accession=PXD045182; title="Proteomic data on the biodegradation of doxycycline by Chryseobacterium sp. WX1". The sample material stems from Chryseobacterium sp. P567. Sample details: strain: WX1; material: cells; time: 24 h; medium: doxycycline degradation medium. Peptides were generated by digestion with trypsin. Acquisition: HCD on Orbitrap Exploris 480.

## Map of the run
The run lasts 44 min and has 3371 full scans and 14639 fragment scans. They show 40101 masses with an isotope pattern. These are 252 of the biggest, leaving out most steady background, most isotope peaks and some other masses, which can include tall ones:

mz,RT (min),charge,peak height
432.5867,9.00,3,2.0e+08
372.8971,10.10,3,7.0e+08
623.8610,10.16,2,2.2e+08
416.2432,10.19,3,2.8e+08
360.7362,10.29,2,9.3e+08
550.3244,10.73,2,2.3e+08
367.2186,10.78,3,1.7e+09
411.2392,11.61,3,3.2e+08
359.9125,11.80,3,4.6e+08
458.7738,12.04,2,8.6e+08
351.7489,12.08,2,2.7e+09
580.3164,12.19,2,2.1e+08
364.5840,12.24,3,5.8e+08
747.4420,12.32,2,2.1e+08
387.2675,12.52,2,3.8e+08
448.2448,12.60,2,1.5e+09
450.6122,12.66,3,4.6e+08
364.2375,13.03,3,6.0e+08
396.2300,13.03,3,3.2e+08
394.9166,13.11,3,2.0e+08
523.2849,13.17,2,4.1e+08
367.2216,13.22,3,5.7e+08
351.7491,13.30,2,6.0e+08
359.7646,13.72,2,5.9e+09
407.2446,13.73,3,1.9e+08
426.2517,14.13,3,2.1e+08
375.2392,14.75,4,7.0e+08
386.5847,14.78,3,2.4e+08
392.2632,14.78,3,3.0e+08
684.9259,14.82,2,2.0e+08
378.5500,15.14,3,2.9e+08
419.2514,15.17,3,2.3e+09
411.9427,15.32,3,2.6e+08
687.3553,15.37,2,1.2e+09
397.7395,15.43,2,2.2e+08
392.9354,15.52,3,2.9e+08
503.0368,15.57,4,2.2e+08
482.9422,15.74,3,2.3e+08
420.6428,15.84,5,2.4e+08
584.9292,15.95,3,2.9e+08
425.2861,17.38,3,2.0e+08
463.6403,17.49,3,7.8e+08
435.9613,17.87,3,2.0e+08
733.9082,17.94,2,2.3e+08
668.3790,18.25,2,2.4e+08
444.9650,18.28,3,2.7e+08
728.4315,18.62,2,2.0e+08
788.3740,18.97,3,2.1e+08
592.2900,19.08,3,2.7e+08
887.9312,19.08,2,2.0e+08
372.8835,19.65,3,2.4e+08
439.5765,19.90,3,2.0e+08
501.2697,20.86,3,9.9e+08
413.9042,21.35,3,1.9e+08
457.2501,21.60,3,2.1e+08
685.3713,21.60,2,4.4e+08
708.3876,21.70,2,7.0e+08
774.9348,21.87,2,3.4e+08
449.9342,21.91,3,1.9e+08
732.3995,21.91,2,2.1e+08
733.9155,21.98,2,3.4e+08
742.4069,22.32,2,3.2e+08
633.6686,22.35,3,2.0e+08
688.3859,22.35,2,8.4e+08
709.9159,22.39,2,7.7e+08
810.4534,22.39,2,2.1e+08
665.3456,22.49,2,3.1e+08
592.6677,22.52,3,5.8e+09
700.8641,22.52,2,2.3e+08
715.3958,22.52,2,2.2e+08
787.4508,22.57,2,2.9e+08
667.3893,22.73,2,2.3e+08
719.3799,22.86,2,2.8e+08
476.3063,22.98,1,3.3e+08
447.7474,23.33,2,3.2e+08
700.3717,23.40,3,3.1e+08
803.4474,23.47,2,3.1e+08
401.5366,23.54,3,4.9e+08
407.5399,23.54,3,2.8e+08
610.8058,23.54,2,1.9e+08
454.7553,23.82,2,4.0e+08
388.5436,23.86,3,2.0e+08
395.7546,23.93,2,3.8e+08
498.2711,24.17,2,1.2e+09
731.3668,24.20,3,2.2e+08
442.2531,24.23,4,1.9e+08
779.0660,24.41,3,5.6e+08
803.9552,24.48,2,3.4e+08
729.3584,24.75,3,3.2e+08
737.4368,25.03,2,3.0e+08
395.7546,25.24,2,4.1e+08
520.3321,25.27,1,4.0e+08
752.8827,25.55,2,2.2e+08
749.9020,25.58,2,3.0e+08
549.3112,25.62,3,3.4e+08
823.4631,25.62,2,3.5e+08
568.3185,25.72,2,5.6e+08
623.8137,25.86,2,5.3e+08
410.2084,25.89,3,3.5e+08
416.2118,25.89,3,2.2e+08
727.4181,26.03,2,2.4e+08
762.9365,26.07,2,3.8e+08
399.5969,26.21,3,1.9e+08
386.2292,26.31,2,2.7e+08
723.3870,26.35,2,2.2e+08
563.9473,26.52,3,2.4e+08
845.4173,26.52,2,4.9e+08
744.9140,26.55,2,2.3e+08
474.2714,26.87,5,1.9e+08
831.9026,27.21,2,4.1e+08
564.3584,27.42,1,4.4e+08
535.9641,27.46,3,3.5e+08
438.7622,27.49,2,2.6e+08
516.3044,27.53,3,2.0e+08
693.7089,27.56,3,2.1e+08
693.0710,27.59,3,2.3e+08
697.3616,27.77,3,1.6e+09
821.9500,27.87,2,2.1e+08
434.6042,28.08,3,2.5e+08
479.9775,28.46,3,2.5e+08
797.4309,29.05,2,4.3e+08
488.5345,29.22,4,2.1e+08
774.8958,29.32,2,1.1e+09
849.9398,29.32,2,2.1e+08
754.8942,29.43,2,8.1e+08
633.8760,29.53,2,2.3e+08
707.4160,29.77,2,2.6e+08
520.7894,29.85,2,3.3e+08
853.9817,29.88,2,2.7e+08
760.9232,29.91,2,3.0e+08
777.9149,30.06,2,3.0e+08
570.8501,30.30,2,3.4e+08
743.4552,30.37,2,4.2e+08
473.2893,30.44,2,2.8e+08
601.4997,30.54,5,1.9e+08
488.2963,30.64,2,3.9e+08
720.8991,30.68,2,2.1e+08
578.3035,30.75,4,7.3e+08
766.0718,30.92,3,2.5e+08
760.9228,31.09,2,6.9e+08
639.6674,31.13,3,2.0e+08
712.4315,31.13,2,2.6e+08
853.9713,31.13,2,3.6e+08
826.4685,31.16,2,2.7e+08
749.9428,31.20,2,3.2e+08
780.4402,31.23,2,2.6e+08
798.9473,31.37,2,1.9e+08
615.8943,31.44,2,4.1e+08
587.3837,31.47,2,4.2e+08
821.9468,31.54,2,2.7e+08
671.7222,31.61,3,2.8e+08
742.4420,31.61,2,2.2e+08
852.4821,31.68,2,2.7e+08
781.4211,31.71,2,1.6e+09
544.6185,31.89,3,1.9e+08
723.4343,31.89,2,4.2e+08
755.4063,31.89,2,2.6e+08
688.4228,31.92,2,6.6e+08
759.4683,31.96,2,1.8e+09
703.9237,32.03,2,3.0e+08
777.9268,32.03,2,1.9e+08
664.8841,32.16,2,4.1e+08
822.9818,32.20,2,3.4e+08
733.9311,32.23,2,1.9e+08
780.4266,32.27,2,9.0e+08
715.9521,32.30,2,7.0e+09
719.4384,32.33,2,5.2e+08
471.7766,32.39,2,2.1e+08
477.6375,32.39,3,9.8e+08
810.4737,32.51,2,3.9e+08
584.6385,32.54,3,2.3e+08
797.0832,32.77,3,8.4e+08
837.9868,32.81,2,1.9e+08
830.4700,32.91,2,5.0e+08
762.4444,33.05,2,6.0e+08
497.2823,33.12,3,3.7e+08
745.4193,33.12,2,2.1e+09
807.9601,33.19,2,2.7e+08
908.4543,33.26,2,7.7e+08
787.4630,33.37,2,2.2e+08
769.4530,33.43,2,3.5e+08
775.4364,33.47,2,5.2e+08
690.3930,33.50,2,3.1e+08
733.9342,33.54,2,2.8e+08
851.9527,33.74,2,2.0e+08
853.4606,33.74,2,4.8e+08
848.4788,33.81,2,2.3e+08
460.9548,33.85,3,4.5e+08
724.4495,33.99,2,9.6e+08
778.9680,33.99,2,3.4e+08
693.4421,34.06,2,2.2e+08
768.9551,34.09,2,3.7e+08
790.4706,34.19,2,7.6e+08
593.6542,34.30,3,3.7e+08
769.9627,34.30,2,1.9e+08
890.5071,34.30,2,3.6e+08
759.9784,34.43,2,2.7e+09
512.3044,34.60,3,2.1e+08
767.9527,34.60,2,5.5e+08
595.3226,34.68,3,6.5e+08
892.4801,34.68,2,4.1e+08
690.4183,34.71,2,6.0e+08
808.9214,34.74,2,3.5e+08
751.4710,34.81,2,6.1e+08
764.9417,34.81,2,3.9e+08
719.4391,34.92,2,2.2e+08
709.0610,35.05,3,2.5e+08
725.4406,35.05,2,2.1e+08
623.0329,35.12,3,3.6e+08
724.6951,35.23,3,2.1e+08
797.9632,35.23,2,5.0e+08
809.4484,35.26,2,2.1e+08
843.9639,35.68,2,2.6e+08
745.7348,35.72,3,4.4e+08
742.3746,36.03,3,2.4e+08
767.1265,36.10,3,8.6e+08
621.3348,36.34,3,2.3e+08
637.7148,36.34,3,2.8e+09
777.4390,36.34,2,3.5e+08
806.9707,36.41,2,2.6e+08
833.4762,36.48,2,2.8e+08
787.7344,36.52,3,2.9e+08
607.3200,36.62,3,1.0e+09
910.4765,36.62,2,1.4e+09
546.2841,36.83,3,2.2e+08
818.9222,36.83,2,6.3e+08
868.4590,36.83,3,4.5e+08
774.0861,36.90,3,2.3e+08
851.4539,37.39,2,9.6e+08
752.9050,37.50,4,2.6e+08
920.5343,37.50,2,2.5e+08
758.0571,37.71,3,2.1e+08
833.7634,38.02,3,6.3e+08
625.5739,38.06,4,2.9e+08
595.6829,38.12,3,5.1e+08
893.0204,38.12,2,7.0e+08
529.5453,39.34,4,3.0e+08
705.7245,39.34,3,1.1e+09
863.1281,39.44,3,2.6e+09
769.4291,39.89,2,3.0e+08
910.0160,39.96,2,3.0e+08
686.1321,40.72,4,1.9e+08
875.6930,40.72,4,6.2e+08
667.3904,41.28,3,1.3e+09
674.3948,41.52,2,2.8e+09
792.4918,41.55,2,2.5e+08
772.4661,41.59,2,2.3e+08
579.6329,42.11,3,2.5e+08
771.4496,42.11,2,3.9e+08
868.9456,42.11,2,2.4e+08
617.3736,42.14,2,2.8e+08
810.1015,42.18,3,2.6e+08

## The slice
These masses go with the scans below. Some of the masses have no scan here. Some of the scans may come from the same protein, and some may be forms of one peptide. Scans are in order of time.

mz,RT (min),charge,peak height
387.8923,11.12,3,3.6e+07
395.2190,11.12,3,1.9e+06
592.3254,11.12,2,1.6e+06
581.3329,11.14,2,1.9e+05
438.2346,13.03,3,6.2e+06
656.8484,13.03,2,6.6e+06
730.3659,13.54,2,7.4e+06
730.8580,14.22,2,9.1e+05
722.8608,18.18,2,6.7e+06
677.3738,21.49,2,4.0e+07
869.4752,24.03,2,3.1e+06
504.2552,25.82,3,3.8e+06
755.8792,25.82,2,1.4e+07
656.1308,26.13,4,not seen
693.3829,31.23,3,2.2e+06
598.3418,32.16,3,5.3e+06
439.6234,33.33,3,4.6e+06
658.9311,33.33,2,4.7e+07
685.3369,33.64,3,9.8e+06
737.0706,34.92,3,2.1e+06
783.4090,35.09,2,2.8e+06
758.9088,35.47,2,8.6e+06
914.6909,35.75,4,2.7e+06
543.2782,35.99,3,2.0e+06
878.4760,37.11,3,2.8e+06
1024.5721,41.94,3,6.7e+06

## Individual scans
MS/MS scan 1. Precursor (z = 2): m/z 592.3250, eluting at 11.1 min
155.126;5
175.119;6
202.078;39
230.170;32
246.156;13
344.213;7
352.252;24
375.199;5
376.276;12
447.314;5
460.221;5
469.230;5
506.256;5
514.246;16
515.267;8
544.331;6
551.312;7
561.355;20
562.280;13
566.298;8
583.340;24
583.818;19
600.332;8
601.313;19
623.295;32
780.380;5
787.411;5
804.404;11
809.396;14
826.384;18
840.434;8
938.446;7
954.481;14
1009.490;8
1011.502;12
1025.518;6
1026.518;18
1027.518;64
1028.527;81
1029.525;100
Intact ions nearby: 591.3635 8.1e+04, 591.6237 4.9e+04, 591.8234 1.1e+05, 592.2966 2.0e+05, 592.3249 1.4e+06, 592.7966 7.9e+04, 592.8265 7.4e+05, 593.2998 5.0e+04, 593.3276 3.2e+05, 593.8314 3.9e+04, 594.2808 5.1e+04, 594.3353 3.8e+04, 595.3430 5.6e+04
What it could be: {"[TMT6plex]-NAADNAK[TMT6plex] plus a sodium ion in place of a proton (+21.982 Da), site not determined": 0.90}
What each peak is: 376.276 -> y_1, 447.314 -> y_2, 561.355 -> y_3, 840.434 -> y_6, 344.213 -> b_1, 623.295 -> b_4, 544.331 -> y_3-NH3, 583.818 -> parent-NH3(2+), 230.170 -> whole tag

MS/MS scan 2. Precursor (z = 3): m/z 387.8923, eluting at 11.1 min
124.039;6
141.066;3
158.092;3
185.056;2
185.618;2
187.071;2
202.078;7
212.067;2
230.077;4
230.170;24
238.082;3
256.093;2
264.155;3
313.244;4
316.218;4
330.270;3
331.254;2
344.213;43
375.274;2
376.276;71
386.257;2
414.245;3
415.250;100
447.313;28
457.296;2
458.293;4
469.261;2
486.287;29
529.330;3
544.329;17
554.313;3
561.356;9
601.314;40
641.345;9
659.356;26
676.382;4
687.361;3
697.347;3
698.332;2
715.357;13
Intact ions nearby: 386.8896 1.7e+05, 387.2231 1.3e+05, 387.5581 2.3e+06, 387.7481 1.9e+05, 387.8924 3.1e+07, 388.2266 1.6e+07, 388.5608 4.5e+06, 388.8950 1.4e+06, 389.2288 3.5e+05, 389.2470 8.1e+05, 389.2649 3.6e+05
Against scan 1, this peptide measures about 21.98 Da lighter. Shared peaks include that scan's b_1, y_1, y_2 and y_3. Shifted by that mass: that scan's b_4 to 601.314.
What it could be: {"[TMT6plex]-NAADNAK[TMT6plex]": 0.99}
What each peak is: 376.276 -> y_1, 447.313 -> y_2, 561.356 -> y_3, 676.382 -> y_4, 344.213 -> b_1, 415.250 -> b_2, 486.287 -> b_3, 601.314 -> b_4, 715.357 -> b_5, 544.329 -> y_3-NH3, 659.356 -> y_4-NH3, 469.261 -> b_3-NH3, 697.347 -> b_5-H2O, 698.332 -> b_5-NH3, 316.218 -> a_1, 458.293 -> a_3, 687.361 -> a_5, 187.071 -> AD internal, 230.077 -> DN internal, 230.170 -> whole tag

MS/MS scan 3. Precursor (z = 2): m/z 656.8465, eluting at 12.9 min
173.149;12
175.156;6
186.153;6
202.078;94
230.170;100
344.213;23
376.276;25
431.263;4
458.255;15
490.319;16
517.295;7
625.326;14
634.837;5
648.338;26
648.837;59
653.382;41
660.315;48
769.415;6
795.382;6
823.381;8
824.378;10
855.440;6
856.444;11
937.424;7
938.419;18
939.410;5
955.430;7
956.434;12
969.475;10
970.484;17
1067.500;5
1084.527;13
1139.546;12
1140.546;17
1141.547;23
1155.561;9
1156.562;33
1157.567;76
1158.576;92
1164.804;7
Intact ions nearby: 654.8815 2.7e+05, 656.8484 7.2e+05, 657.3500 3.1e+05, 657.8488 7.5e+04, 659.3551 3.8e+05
What it could be: {"[TMT6plex]-NNSDYNK[TMT6plex]": 0.98}
What each peak is: 376.276 -> y_1, 490.319 -> y_2, 653.382 -> y_3, 855.440 -> y_5, 969.475 -> y_6, 344.213 -> b_1, 458.255 -> b_2, 660.315 -> b_4, 823.381 -> b_5, 937.424 -> b_6, 517.295 -> a_3, 795.382 -> a_5, 648.338 -> parent-NH3(2+), 230.170 -> whole tag

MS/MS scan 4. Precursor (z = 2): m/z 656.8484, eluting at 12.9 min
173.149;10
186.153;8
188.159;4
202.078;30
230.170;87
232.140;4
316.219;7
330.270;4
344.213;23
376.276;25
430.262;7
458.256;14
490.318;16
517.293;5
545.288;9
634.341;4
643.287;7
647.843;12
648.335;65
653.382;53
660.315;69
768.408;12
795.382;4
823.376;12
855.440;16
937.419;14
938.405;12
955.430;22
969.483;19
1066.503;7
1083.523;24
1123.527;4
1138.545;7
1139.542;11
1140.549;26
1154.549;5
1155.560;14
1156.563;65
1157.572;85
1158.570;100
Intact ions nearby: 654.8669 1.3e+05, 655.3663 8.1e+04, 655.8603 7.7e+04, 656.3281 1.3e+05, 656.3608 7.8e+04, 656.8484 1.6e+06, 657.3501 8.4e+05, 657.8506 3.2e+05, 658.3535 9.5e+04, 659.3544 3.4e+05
The same precursor as scan 3 and at about the same time. The peaks in common include that scan's b_4, b_5, b_6, y_1, y_2, y_3, y_5 and y_6.
What it could be: {"[TMT6plex]-NNSDYNK[TMT6plex]": 0.99}
What each peak is: 376.276 -> y_1, 490.318 -> y_2, 653.382 -> y_3, 768.408 -> y_4, 855.440 -> y_5, 969.483 -> y_6, 344.213 -> b_1, 458.256 -> b_2, 545.288 -> b_3, 660.315 -> b_4, 823.376 -> b_5, 937.419 -> b_6, 643.287 -> b_4-NH3, 316.219 -> a_1, 430.262 -> a_2, 517.293 -> a_3, 795.382 -> a_5, 647.843 -> parent-H2O(2+), 648.335 -> parent-NH3(2+), 230.170 -> whole tag

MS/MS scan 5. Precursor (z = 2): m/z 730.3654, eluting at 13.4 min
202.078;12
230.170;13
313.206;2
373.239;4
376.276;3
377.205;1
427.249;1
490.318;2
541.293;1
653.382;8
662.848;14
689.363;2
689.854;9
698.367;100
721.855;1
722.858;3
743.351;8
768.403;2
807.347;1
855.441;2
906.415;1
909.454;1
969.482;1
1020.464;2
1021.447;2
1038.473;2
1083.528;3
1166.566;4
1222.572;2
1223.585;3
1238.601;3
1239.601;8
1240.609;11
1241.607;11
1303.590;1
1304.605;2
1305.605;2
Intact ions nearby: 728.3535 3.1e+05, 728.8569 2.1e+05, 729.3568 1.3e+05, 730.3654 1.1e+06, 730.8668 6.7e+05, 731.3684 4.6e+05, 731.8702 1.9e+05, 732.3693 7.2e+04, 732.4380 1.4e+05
Relative to scan 4, the neutral mass is about 147.03 Da heavier. Recurring here: that scan's y_1, y_2, y_3, y_4, y_5 and y_6. Shifted by that mass: scan 4's b_4 to 807.347 (b_5 here).
What it could be: {"[TMT6plex]-M[Oxidation]NNSDYNK[TMT6plex]": 0.90}
What each peak is: 376.276 -> y_1, 490.318 -> y_2, 653.382 -> y_3, 768.403 -> y_4, 855.441 -> y_5, 969.482 -> y_6, 1083.528 -> y_7, 377.205 -> b_1, 807.347 -> b_5, 427.249 -> b_2-CH4SO, 541.293 -> b_3-CH4SO, 743.351 -> b_5-CH4SO, 906.415 -> b_6-CH4SO, 1020.464 -> b_7-CH4SO, 698.367 -> parent-CH4SO(2+), 721.855 -> parent-NH3(2+), 230.170 -> whole tag

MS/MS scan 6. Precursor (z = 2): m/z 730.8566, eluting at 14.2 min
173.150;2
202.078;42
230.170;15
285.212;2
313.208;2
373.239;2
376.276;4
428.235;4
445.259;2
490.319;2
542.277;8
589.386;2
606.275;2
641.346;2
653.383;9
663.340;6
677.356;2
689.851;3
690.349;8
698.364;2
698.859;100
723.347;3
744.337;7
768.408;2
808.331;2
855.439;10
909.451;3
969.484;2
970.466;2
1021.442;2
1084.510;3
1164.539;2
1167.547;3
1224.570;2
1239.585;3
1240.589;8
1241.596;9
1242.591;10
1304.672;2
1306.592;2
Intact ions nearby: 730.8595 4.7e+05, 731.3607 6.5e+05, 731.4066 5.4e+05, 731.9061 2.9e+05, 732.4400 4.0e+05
Relative to scan 5, the neutral mass is about 0.98 Da heavier. Recurring here: that scan's y_1, y_2, y_3, y_4 and y_5. Moved by the same mass: that scan's b_5 to 808.331, y_6 to 970.466, y_7 to 1084.510.
What it could be: {"[TMT6plex]-M[Oxidation]NN[Deamidated]SDYNK[TMT6plex]": 0.55, "[TMT6plex]-M[Oxidation]N[Deamidated]NSDYNK[TMT6plex]": 0.35}
What each peak is for the leading candidate: 376.276 -> y_1, 490.319 -> y_2, 653.383 -> y_3, 768.408 -> y_4, 855.439 -> y_5, 970.466 -> y_6, 1084.510 -> y_7, 606.275 -> b_3, 808.331 -> b_5, 542.277 -> b_3-CH4SO, 744.337 -> b_5-CH4SO, 1021.442 -> b_7-CH4SO, 698.859 -> parent-CH4SO(2+), 230.170 -> whole tag

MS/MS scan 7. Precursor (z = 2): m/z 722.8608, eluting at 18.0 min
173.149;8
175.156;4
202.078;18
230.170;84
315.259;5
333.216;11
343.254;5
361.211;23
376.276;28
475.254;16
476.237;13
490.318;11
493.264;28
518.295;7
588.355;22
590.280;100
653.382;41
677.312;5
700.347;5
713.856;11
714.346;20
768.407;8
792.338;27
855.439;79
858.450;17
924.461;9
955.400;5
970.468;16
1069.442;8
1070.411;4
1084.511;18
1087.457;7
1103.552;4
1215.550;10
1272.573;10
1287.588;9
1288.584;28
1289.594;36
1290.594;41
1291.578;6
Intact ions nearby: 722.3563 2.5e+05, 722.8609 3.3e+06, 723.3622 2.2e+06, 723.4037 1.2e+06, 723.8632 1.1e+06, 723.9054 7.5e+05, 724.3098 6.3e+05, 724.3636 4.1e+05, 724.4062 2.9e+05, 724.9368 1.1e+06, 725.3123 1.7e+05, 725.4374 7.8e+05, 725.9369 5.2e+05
Compared with scan 5, this peptide measures about 15.01 Da lighter. Recurring here: scan 5's y_1, y_2, y_3, y_4 and y_5. Shifted by that mass: that scan's b_5 to 792.338.
What it could be: {"[TMT6plex]-MNN[Deamidated]SDYNK[TMT6plex]": 0.98}
What each peak is: 376.276 -> y_1, 490.318 -> y_2, 653.382 -> y_3, 768.407 -> y_4, 855.439 -> y_5, 970.468 -> y_6, 1084.511 -> y_7, 361.211 -> b_1, 475.254 -> b_2, 590.280 -> b_3, 677.312 -> b_4, 792.338 -> b_5, 955.400 -> b_6, 1069.442 -> b_7, 333.216 -> a_1, 713.856 -> parent-H2O(2+), 714.346 -> parent-NH3(2+), 230.170 -> whole tag

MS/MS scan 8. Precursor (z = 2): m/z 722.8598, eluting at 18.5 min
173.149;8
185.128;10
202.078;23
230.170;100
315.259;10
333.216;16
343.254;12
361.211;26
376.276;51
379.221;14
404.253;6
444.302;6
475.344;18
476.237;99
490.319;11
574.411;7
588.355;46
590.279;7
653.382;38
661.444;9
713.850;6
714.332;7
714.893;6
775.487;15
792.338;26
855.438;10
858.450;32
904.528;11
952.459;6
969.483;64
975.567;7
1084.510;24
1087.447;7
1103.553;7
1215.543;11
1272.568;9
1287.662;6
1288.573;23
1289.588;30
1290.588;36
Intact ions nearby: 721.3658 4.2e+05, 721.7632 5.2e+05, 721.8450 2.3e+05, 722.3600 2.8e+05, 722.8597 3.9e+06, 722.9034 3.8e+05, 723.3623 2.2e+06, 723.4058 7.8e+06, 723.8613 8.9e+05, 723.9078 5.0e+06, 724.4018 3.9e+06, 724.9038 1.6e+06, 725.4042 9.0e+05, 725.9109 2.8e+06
The same precursor as scan 7. A modification may sit on another residue here, which would move the fragments between the two sites. The peaks in common include scan 7's b_1, b_3, b_5, y_1, y_2, y_3, y_5 and y_7.
What it could be: {"[TMT6plex]-MN[Deamidated]NSDYNK[TMT6plex]": 0.99}
What each peak is: 376.276 -> y_1, 490.319 -> y_2, 653.382 -> y_3, 855.438 -> y_5, 969.483 -> y_6, 1084.510 -> y_7, 361.211 -> b_1, 476.237 -> b_2, 590.279 -> b_3, 792.338 -> b_5, 952.459 -> y_6-NH3, 333.216 -> a_1, 713.850 -> parent-H2O(2+), 230.170 -> whole tag

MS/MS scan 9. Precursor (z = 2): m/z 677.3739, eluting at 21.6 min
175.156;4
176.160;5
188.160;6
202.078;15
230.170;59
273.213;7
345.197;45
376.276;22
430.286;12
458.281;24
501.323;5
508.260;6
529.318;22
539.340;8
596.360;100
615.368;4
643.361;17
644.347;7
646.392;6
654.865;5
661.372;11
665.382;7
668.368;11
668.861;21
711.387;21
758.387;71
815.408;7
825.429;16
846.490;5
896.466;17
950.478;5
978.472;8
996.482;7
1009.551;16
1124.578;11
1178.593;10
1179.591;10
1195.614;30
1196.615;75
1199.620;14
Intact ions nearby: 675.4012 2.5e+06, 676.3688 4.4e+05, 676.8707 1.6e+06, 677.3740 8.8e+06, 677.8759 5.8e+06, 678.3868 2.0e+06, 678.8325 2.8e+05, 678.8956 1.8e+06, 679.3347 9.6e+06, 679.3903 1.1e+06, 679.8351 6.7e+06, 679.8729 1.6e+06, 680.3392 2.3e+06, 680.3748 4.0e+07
What it could be: {"[TMT6plex]-DLANN[Deamidated]GYK[TMT6plex]": 0.99}
What each peak is: 376.276 -> y_1, 539.340 -> y_2, 596.360 -> y_3, 711.387 -> y_4, 825.429 -> y_5, 896.466 -> y_6, 1009.551 -> y_7, 345.197 -> b_1, 458.281 -> b_2, 529.318 -> b_3, 643.361 -> b_4, 758.387 -> b_5, 815.408 -> b_6, 978.472 -> b_7, 430.286 -> a_2, 501.323 -> a_3, 615.368 -> a_4, 950.478 -> a_7, 668.368 -> parent-H2O(2+), 668.861 -> parent-NH3(2+), 230.170 -> whole tag

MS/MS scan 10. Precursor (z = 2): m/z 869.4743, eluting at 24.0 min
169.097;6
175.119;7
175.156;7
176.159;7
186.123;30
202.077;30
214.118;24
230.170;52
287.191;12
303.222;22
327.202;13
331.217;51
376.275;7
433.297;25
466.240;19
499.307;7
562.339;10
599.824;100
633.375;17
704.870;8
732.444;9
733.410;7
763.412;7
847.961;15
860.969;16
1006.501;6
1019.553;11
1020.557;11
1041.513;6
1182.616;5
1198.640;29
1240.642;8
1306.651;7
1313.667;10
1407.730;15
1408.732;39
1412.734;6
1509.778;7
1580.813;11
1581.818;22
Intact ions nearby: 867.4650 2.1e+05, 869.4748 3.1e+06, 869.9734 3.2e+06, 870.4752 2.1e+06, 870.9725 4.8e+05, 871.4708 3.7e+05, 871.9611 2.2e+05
What it could be: {"[TMT6plex]-TPAGYGTEVAEGK[TMT6plex]": 0.99}
What each peak is: 376.275 -> y_1, 433.297 -> y_2, 562.339 -> y_3, 633.375 -> y_4, 732.444 -> y_5, 1019.553 -> y_8, 1182.616 -> y_9, 1407.730 -> y_12, 331.217 -> b_1, 499.307 -> b_3, 1006.501 -> b_8, 303.222 -> a_1, 230.170 -> whole tag, 1020.557 -> y_8 iso1

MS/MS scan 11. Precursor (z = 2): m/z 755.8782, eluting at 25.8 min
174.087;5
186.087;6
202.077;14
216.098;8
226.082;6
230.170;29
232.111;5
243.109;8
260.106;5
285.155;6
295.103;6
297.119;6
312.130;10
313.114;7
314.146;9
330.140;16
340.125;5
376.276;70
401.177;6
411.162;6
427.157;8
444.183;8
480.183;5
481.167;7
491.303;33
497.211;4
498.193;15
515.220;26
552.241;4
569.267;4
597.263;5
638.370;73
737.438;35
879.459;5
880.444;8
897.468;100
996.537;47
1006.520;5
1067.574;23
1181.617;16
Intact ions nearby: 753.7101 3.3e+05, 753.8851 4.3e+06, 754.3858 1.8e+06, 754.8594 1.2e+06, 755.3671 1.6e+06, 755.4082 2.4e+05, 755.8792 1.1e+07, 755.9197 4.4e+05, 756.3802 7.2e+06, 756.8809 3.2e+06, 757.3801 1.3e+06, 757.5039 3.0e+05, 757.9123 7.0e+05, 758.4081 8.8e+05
What it could be: {"NSQNAVC[Carbamidomethyl]VFDK[TMT6plex]": 0.99}
What each peak is: 376.276 -> y_1, 491.303 -> y_2, 638.370 -> y_3, 737.438 -> y_4, 897.468 -> y_5, 996.537 -> y_6, 1067.574 -> y_7, 1181.617 -> y_8, 330.140 -> b_3, 444.183 -> b_4, 515.220 -> b_5, 879.459 -> y_5-H2O, 880.444 -> y_5-NH3, 312.130 -> b_3-H2O, 313.114 -> b_3-NH3, 427.157 -> b_4-NH3, 497.211 -> b_5-H2O, 498.193 -> b_5-NH3, 597.263 -> b_6-NH3, 174.087 -> a_2, 186.087 -> NA internal, 216.098 -> SQ internal, 232.111 -> VC[Carbamidomethyl]-CO internal, 243.109 -> QN internal, 260.106 -> VC[Carbamidomethyl] internal, 285.155 -> NAV internal, 314.146 -> QNA internal, 401.177 -> SQNA internal, 230.170 -> whole tag

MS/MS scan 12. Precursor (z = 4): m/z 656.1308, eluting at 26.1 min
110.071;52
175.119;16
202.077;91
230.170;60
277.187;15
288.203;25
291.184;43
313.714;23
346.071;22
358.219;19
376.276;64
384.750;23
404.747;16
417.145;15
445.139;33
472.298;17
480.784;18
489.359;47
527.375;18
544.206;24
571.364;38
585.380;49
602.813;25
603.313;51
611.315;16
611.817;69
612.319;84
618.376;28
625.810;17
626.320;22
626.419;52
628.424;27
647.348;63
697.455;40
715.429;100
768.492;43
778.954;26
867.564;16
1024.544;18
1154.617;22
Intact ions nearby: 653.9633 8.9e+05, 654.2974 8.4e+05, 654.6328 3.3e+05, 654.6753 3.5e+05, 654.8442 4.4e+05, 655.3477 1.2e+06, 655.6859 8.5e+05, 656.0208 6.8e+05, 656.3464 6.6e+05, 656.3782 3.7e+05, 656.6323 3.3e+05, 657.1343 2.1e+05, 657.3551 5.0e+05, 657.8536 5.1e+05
What it could be: {"[TMT6plex]-LTHVGAWAPK[TMT6plex]PEQEATAK[TMT6plex]": 0.50}
What each peak is: 376.276 -> y_1, 778.954 -> y_10(2+), 291.184 -> b_3(2+), 404.747 -> b_6(2+), 110.071 -> Imm-H, 230.170 -> whole tag

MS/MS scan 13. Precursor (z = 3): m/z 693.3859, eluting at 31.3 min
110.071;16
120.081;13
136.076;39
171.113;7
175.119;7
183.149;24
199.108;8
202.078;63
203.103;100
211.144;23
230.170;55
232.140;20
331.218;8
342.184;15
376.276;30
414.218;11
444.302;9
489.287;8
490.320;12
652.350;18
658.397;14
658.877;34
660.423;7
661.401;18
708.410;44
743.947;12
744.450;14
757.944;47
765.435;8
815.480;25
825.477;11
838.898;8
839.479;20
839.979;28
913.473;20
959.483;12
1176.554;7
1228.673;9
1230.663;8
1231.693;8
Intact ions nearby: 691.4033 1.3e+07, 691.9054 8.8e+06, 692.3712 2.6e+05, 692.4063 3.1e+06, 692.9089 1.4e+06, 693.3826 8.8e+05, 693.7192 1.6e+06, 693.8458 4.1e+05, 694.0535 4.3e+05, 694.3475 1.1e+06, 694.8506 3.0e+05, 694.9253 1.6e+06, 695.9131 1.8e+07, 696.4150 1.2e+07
What it could be: {"[TMT6plex]-TIVDEGDK[TMT6plex]VVYPTPS": 0.99}
What each peak is: 203.103 -> y_2, 331.218 -> b_1, 444.302 -> b_2, 658.397 -> b_4, 959.483 -> b_7, 658.877 -> b_8(2+), 708.410 -> b_9(2+), 757.944 -> b_10(2+), 839.479 -> b_11(2+), 136.076 -> Imm-Y, 230.170 -> whole tag, 839.979 -> b_11(2+) iso1

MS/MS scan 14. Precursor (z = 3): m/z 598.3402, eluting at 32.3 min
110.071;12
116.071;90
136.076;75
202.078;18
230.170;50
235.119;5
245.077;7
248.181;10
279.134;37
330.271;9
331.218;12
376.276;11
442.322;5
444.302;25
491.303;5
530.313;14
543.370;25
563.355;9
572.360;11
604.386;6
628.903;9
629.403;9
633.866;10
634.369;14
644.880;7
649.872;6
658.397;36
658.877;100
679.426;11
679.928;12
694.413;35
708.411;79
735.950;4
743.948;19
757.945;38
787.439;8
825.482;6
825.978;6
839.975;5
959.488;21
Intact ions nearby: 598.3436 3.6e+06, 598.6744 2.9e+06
Compared with scan 13, this peptide measures about 285.14 Da lighter. The peaks in common include that scan's b_1, b_2, b_4, b_7, b_8(2+), b_9(2+) and b_10(2+).
What it could be: {"[TMT6plex]-TIVDEGDK[TMT6plex]VVYP": 0.99}
What each peak is: 116.071 -> y_1, 279.134 -> y_2, 331.218 -> b_1, 444.302 -> b_2, 543.370 -> b_3, 658.397 -> b_4, 787.439 -> b_5, 959.488 -> b_7, 658.877 -> b_8(2+), 708.411 -> b_9(2+), 757.945 -> b_10(2+), 649.872 -> b_8-H2O(2+), 245.077 -> DE internal, 530.313 -> GDK[TMT6plex] internal, 572.360 -> DK[TMT6plex]V internal, 136.076 -> Imm-Y, 230.170 -> whole tag

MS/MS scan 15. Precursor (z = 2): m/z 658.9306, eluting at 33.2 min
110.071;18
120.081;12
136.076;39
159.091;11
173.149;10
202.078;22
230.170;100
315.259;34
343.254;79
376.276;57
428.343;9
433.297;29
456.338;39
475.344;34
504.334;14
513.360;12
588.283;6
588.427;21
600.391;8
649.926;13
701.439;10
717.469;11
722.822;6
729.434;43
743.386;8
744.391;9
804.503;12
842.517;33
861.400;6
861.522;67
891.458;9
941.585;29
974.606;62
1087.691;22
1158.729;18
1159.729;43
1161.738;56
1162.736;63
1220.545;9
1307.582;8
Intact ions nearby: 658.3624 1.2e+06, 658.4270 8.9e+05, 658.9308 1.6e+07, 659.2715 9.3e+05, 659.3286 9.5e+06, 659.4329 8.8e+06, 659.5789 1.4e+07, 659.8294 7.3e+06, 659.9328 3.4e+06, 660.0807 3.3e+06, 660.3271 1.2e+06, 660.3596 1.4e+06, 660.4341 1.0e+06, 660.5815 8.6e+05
What it could be: {"[TMT6plex]-LIGSEIVK[TMT6plex]": 0.99}
What each peak is: 376.276 -> y_1, 475.344 -> y_2, 588.427 -> y_3, 717.469 -> y_4, 804.503 -> y_5, 861.522 -> y_6, 974.606 -> y_7, 343.254 -> b_1, 456.338 -> b_2, 513.360 -> b_3, 600.391 -> b_4, 729.434 -> b_5, 842.517 -> b_6, 941.585 -> b_7, 315.259 -> a_1, 428.343 -> a_2, 701.439 -> a_5, 649.926 -> parent-H2O(2+), 230.170 -> whole tag

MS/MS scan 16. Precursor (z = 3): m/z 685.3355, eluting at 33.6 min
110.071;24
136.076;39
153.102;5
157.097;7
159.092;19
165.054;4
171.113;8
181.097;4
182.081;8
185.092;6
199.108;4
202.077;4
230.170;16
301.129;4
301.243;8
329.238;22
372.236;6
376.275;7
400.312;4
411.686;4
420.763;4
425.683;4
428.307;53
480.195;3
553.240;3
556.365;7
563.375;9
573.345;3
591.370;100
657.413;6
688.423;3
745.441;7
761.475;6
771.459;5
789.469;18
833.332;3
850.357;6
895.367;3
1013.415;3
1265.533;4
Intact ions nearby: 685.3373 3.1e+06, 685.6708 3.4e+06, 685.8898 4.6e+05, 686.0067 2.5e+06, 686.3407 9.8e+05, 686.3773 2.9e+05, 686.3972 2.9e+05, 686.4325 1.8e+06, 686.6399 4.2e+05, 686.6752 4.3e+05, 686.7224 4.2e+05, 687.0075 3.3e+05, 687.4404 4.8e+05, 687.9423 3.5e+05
What it could be: {"[TMT6plex]-VVYPTPSWNNNHYAY": 0.99}
What each peak is: 182.081 -> y_1, 553.240 -> y_4, 895.367 -> y_7, 1265.533 -> y_10, 329.238 -> b_1, 428.307 -> b_2, 591.370 -> b_3, 688.423 -> b_4, 789.469 -> b_5, 771.459 -> b_5-H2O, 301.243 -> a_1, 400.312 -> a_2, 563.375 -> a_3, 761.475 -> a_5, 157.097 -> PS-CO internal, 171.113 -> PT-CO internal, 181.097 -> PT-H2O internal, 185.092 -> PS internal, 199.108 -> PT internal, 301.129 -> WN internal, 480.195 -> NNNH internal, 110.071 -> Imm-H, 136.076 -> Imm-Y, 159.092 -> Imm-W, 230.170 -> whole tag

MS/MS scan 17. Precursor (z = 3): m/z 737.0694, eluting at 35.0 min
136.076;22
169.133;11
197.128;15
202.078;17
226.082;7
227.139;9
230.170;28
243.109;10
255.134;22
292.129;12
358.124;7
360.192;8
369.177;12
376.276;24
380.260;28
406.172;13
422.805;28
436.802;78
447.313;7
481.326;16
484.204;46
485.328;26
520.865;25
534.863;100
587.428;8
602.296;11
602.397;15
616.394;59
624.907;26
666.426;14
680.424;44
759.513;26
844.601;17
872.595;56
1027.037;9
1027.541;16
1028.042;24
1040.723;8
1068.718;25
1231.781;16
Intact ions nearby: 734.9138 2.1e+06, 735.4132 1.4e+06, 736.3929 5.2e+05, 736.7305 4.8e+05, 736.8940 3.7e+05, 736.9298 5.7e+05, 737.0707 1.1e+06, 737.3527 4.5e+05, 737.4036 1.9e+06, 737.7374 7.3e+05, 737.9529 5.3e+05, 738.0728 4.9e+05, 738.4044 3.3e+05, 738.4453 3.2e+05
What it could be: {"[TMT6plex]-SN[Deamidated]ISDAWEDIK[TMT6plex]DK[TMT6plex]": 0.35}
What each peak is: 376.276 -> y_1, 481.326 -> y_4(2+), 230.170 -> whole tag

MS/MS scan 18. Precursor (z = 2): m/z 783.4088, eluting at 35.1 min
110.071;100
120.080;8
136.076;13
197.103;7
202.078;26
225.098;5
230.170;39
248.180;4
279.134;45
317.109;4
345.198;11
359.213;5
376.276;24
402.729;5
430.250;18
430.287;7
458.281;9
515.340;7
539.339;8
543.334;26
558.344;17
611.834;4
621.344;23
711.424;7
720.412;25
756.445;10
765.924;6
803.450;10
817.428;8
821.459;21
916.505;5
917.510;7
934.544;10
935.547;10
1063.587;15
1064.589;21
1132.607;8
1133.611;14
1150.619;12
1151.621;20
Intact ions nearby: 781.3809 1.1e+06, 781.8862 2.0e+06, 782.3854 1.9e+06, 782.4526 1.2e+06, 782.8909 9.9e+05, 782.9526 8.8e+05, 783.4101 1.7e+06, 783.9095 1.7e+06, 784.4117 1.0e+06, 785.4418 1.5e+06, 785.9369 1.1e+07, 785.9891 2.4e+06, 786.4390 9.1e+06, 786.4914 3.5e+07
What it could be: {"[TMT6plex]-DLYVTLESHPY": 0.99}
What each peak is: 279.134 -> y_2, 345.198 -> b_1, 458.281 -> b_2, 621.344 -> b_3, 720.412 -> b_4, 821.459 -> b_5, 934.544 -> b_6, 1063.587 -> b_7, 1150.619 -> b_8, 803.450 -> b_5-H2O, 1132.607 -> b_8-H2O, 430.287 -> a_2, 197.103 -> SH-CO internal, 225.098 -> SH internal, 110.071 -> Imm-H, 136.076 -> Imm-Y, 230.170 -> whole tag, 935.547 -> b_6 iso1

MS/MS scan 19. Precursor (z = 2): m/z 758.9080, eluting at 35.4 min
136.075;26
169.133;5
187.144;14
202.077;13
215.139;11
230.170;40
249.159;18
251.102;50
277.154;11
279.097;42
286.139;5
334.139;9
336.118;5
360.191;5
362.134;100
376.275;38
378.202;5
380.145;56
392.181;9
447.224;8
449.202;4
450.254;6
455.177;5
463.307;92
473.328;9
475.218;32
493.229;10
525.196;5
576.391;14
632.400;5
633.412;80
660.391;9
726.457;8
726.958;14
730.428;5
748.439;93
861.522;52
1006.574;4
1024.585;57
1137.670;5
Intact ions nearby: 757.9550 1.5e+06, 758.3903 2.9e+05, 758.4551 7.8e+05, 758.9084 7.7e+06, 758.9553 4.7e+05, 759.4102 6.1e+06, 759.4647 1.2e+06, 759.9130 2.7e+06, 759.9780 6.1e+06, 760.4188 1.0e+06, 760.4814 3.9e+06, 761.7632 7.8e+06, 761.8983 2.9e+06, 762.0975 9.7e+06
What it could be: {"DYTIYIDGISK[TMT6plex]": 0.99}
What each peak is: 376.275 -> y_1, 463.307 -> y_2, 576.391 -> y_3, 633.412 -> y_4, 748.439 -> y_5, 861.522 -> y_6, 1024.585 -> y_7, 1137.670 -> y_8, 279.097 -> b_2, 380.145 -> b_3, 493.229 -> b_4, 730.428 -> y_5-H2O, 1006.574 -> y_7-H2O, 362.134 -> b_3-H2O, 475.218 -> b_4-H2O, 251.102 -> a_2, 187.144 -> TI-CO internal, 215.139 -> TI internal, 249.159 -> IY-CO internal, 277.154 -> IY internal, 286.139 -> IDG internal, 360.191 -> YTI-H2O internal, 378.202 -> YTI internal, 392.181 -> YID internal, 449.202 -> YIDG internal, 136.075 -> Imm-Y, 230.170 -> whole tag

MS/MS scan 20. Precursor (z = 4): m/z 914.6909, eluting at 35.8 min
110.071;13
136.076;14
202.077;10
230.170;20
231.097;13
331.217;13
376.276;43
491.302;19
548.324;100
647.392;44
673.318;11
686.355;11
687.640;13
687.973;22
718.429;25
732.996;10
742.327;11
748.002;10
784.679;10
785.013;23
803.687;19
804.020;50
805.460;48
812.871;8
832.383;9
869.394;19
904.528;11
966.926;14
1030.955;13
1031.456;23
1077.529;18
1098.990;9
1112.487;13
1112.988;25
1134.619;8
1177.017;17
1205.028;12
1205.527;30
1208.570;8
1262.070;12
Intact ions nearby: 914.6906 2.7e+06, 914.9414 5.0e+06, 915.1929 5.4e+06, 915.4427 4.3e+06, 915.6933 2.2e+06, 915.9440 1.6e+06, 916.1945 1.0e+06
What it could be: {"[TMT6plex]-TPEEIYDMHMFHGDQYQGITEVSAVGDK[TMT6plex]": 0.99}
What each peak is: 376.276 -> y_1, 491.302 -> y_2, 548.324 -> y_3, 647.392 -> y_4, 718.429 -> y_5, 805.460 -> y_6, 904.528 -> y_7, 1134.619 -> y_9, 331.217 -> b_1, 686.355 -> b_4, 1077.529 -> b_7, 1208.570 -> b_8, 673.318 -> b_9(2+), 966.926 -> b_14(2+), 1030.955 -> b_15(2+), 687.640 -> b_15(3+), 1112.487 -> b_16(2+), 784.679 -> b_17(3+), 1205.028 -> b_18(2+), 803.687 -> b_18(3+), 231.097 -> TE internal, 110.071 -> Imm-H, 136.076 -> Imm-Y, 230.170 -> whole tag, 687.973 -> b_15(3+) iso1, 785.013 -> b_17(3+) iso1, 804.020 -> b_18(3+) iso1, 1031.456 -> b_15(2+) iso1, 1112.988 -> b_16(2+) iso1, 1205.527 -> b_18(2+) iso1

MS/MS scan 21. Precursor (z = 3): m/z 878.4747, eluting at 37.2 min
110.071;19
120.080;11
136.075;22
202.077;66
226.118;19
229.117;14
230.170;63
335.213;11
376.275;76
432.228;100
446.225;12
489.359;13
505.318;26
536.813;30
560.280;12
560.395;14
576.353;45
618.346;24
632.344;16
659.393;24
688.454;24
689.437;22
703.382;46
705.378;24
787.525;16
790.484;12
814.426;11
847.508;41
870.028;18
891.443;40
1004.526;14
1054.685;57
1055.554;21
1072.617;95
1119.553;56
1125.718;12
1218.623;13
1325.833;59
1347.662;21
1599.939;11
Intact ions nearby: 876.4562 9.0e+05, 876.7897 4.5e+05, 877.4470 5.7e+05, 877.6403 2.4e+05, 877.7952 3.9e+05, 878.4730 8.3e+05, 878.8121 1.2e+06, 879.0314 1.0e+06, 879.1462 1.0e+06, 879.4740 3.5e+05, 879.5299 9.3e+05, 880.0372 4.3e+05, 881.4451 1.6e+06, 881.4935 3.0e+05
What it could be: {"[TMT6plex]-QM[Oxidation]LSGELDVELTPQGTLAEK[TMT6plex]": 0.99}
What each peak is: 376.275 -> y_1, 505.318 -> y_2, 576.353 -> y_3, 689.437 -> y_4, 790.484 -> y_5, 847.508 -> y_6, 1072.617 -> y_8, 536.813 -> y_8(2+), 618.346 -> b_3, 705.378 -> b_4, 891.443 -> b_6, 1004.526 -> b_7, 1119.553 -> b_8, 1218.623 -> b_9, 1347.662 -> b_10, 1055.554 -> b_8-CH4SO, 226.118 -> PQ internal, 229.117 -> LD internal, 230.170 -> whole tag

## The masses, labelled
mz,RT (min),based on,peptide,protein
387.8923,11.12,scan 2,[TMT6plex]-NAADNAK[TMT6plex],Uncharacterized protein (A0AAD0YV16)
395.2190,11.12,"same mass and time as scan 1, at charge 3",[TMT6plex]-NAADNAK[TMT6plex] with a sodium ion in place of a proton (+21.982 Da); the site is not settled,Uncharacterized protein (A0AAD0YV16)
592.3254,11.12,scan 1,[TMT6plex]-NAADNAK[TMT6plex] with a sodium ion in place of a proton (+21.982 Da); the site is not settled,Uncharacterized protein (A0AAD0YV16)
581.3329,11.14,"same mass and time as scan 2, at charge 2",[TMT6plex]-NAADNAK[TMT6plex],Uncharacterized protein (A0AAD0YV16)
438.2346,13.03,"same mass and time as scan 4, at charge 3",[TMT6plex]-NNSDYNK[TMT6plex],Uncharacterized protein (A0AAD0YV16)
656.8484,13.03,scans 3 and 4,[TMT6plex]-NNSDYNK[TMT6plex],Uncharacterized protein (A0AAD0YV16)
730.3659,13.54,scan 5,[TMT6plex]-M[Oxidation]NNSDYNK[TMT6plex],Uncharacterized protein (A0AAD0YV16)
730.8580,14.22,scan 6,[TMT6plex]-M[Oxidation]NN[Deamidated]SDYNK[TMT6plex] (site uncertain),Uncharacterized protein (A0AAD0YV16)
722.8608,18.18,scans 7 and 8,[TMT6plex]-MN[Deamidated]NSDYNK[TMT6plex],Uncharacterized protein (A0AAD0YV16)
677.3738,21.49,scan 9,[TMT6plex]-DLANN[Deamidated]GYK[TMT6plex],miaB
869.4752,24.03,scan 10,[TMT6plex]-TPAGYGTEVAEGK[TMT6plex],CoA transferase subunit A (A0A411DLU1)
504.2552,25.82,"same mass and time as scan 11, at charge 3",NSQNAVC[Carbamidomethyl]VFDK[TMT6plex],miaB
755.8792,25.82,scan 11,NSQNAVC[Carbamidomethyl]VFDK[TMT6plex],miaB
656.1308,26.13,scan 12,[TMT6plex]-LTHVGAWAPK[TMT6plex]PEQEATAK[TMT6plex] (uncertain),"Aminotransferase class I/II-fold pyridoxal phosphate-dependent enzyme (A0A411DN26), if the peptide is right"
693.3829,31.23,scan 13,[TMT6plex]-TIVDEGDK[TMT6plex]VVYPTPS,Aminotransferase class I/II-fold pyridoxal phosphate-dependent enzyme (A0A411DN26)
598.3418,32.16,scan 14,[TMT6plex]-TIVDEGDK[TMT6plex]VVYP,Aminotransferase class I/II-fold pyridoxal phosphate-dependent enzyme (A0A411DN26)
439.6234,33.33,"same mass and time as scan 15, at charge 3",[TMT6plex]-LIGSEIVK[TMT6plex],Aminotransferase class I/II-fold pyridoxal phosphate-dependent enzyme (A0A411DN26)
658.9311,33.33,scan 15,[TMT6plex]-LIGSEIVK[TMT6plex],Aminotransferase class I/II-fold pyridoxal phosphate-dependent enzyme (A0A411DN26)
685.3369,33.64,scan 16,[TMT6plex]-VVYPTPSWNNNHYAY,Aminotransferase class I/II-fold pyridoxal phosphate-dependent enzyme (A0A411DN26)
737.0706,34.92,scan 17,[TMT6plex]-SN[Deamidated]ISDAWEDIK[TMT6plex]DK[TMT6plex] (only a guess),"Uncharacterized protein (A0AAD0YV16), if the peptide is right"
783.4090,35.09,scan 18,[TMT6plex]-DLYVTLESHPY,Acyltransferase domain-containing protein (A0A411DKL9)
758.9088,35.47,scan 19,DYTIYIDGISK[TMT6plex],Aminotransferase class I/II-fold pyridoxal phosphate-dependent enzyme (A0A411DN26)
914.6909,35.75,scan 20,[TMT6plex]-TPEEIYDMHMFHGDQYQGITEVSAVGDK[TMT6plex],Acyltransferase domain-containing protein (A0A411DKL9)
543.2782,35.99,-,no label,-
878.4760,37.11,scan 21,[TMT6plex]-QM[Oxidation]LSGELDVELTPQGTLAEK[TMT6plex],CoA transferase subunit A (A0A411DLU1)
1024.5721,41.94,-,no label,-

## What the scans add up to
- Scans 1, 2, 3, 4, 5, 6, 7 and 8: 3 peptides of Uncharacterized protein (EG352_07930, A0AAD0YV16, Chryseobacterium indologenes). These scans cover residues 1-8 and 22-28 of its 99 residues. Scan 17 may belong here too.
- Scans 9 and 11: 2 peptides of tRNA-2-methylthio-N(6)-dimethylallyladenosine synthase (miaB, A0AAD0Z154, Chryseobacterium indologenes). These scans cover residues 209-216 and 440-450 of its 478 residues.
- Scans 10 and 21: 2 peptides of CoA transferase subunit A (EU348_08690, A0A411DLU1, Chryseobacterium indologenes). These scans cover residues 88-107 and 120-132 of its 233 residues.
- Scans 13, 14, 15, 16 and 19: 5 peptides of Aminotransferase class I/II-fold pyridoxal phosphate-dependent enzyme (EU348_11375, A0A411DN26, Chryseobacterium indologenes). These scans cover residues 10-17, 112-134 and 236-246 of its 417 residues. Scan 12 may belong here too.
- Scans 18 and 20: 2 peptides of Acyltransferase domain-containing protein (EU348_06885, A0A411DKL9, Chryseobacterium indologenes). These scans cover residues 942-952 and 1066-1093 of its 1416 residues.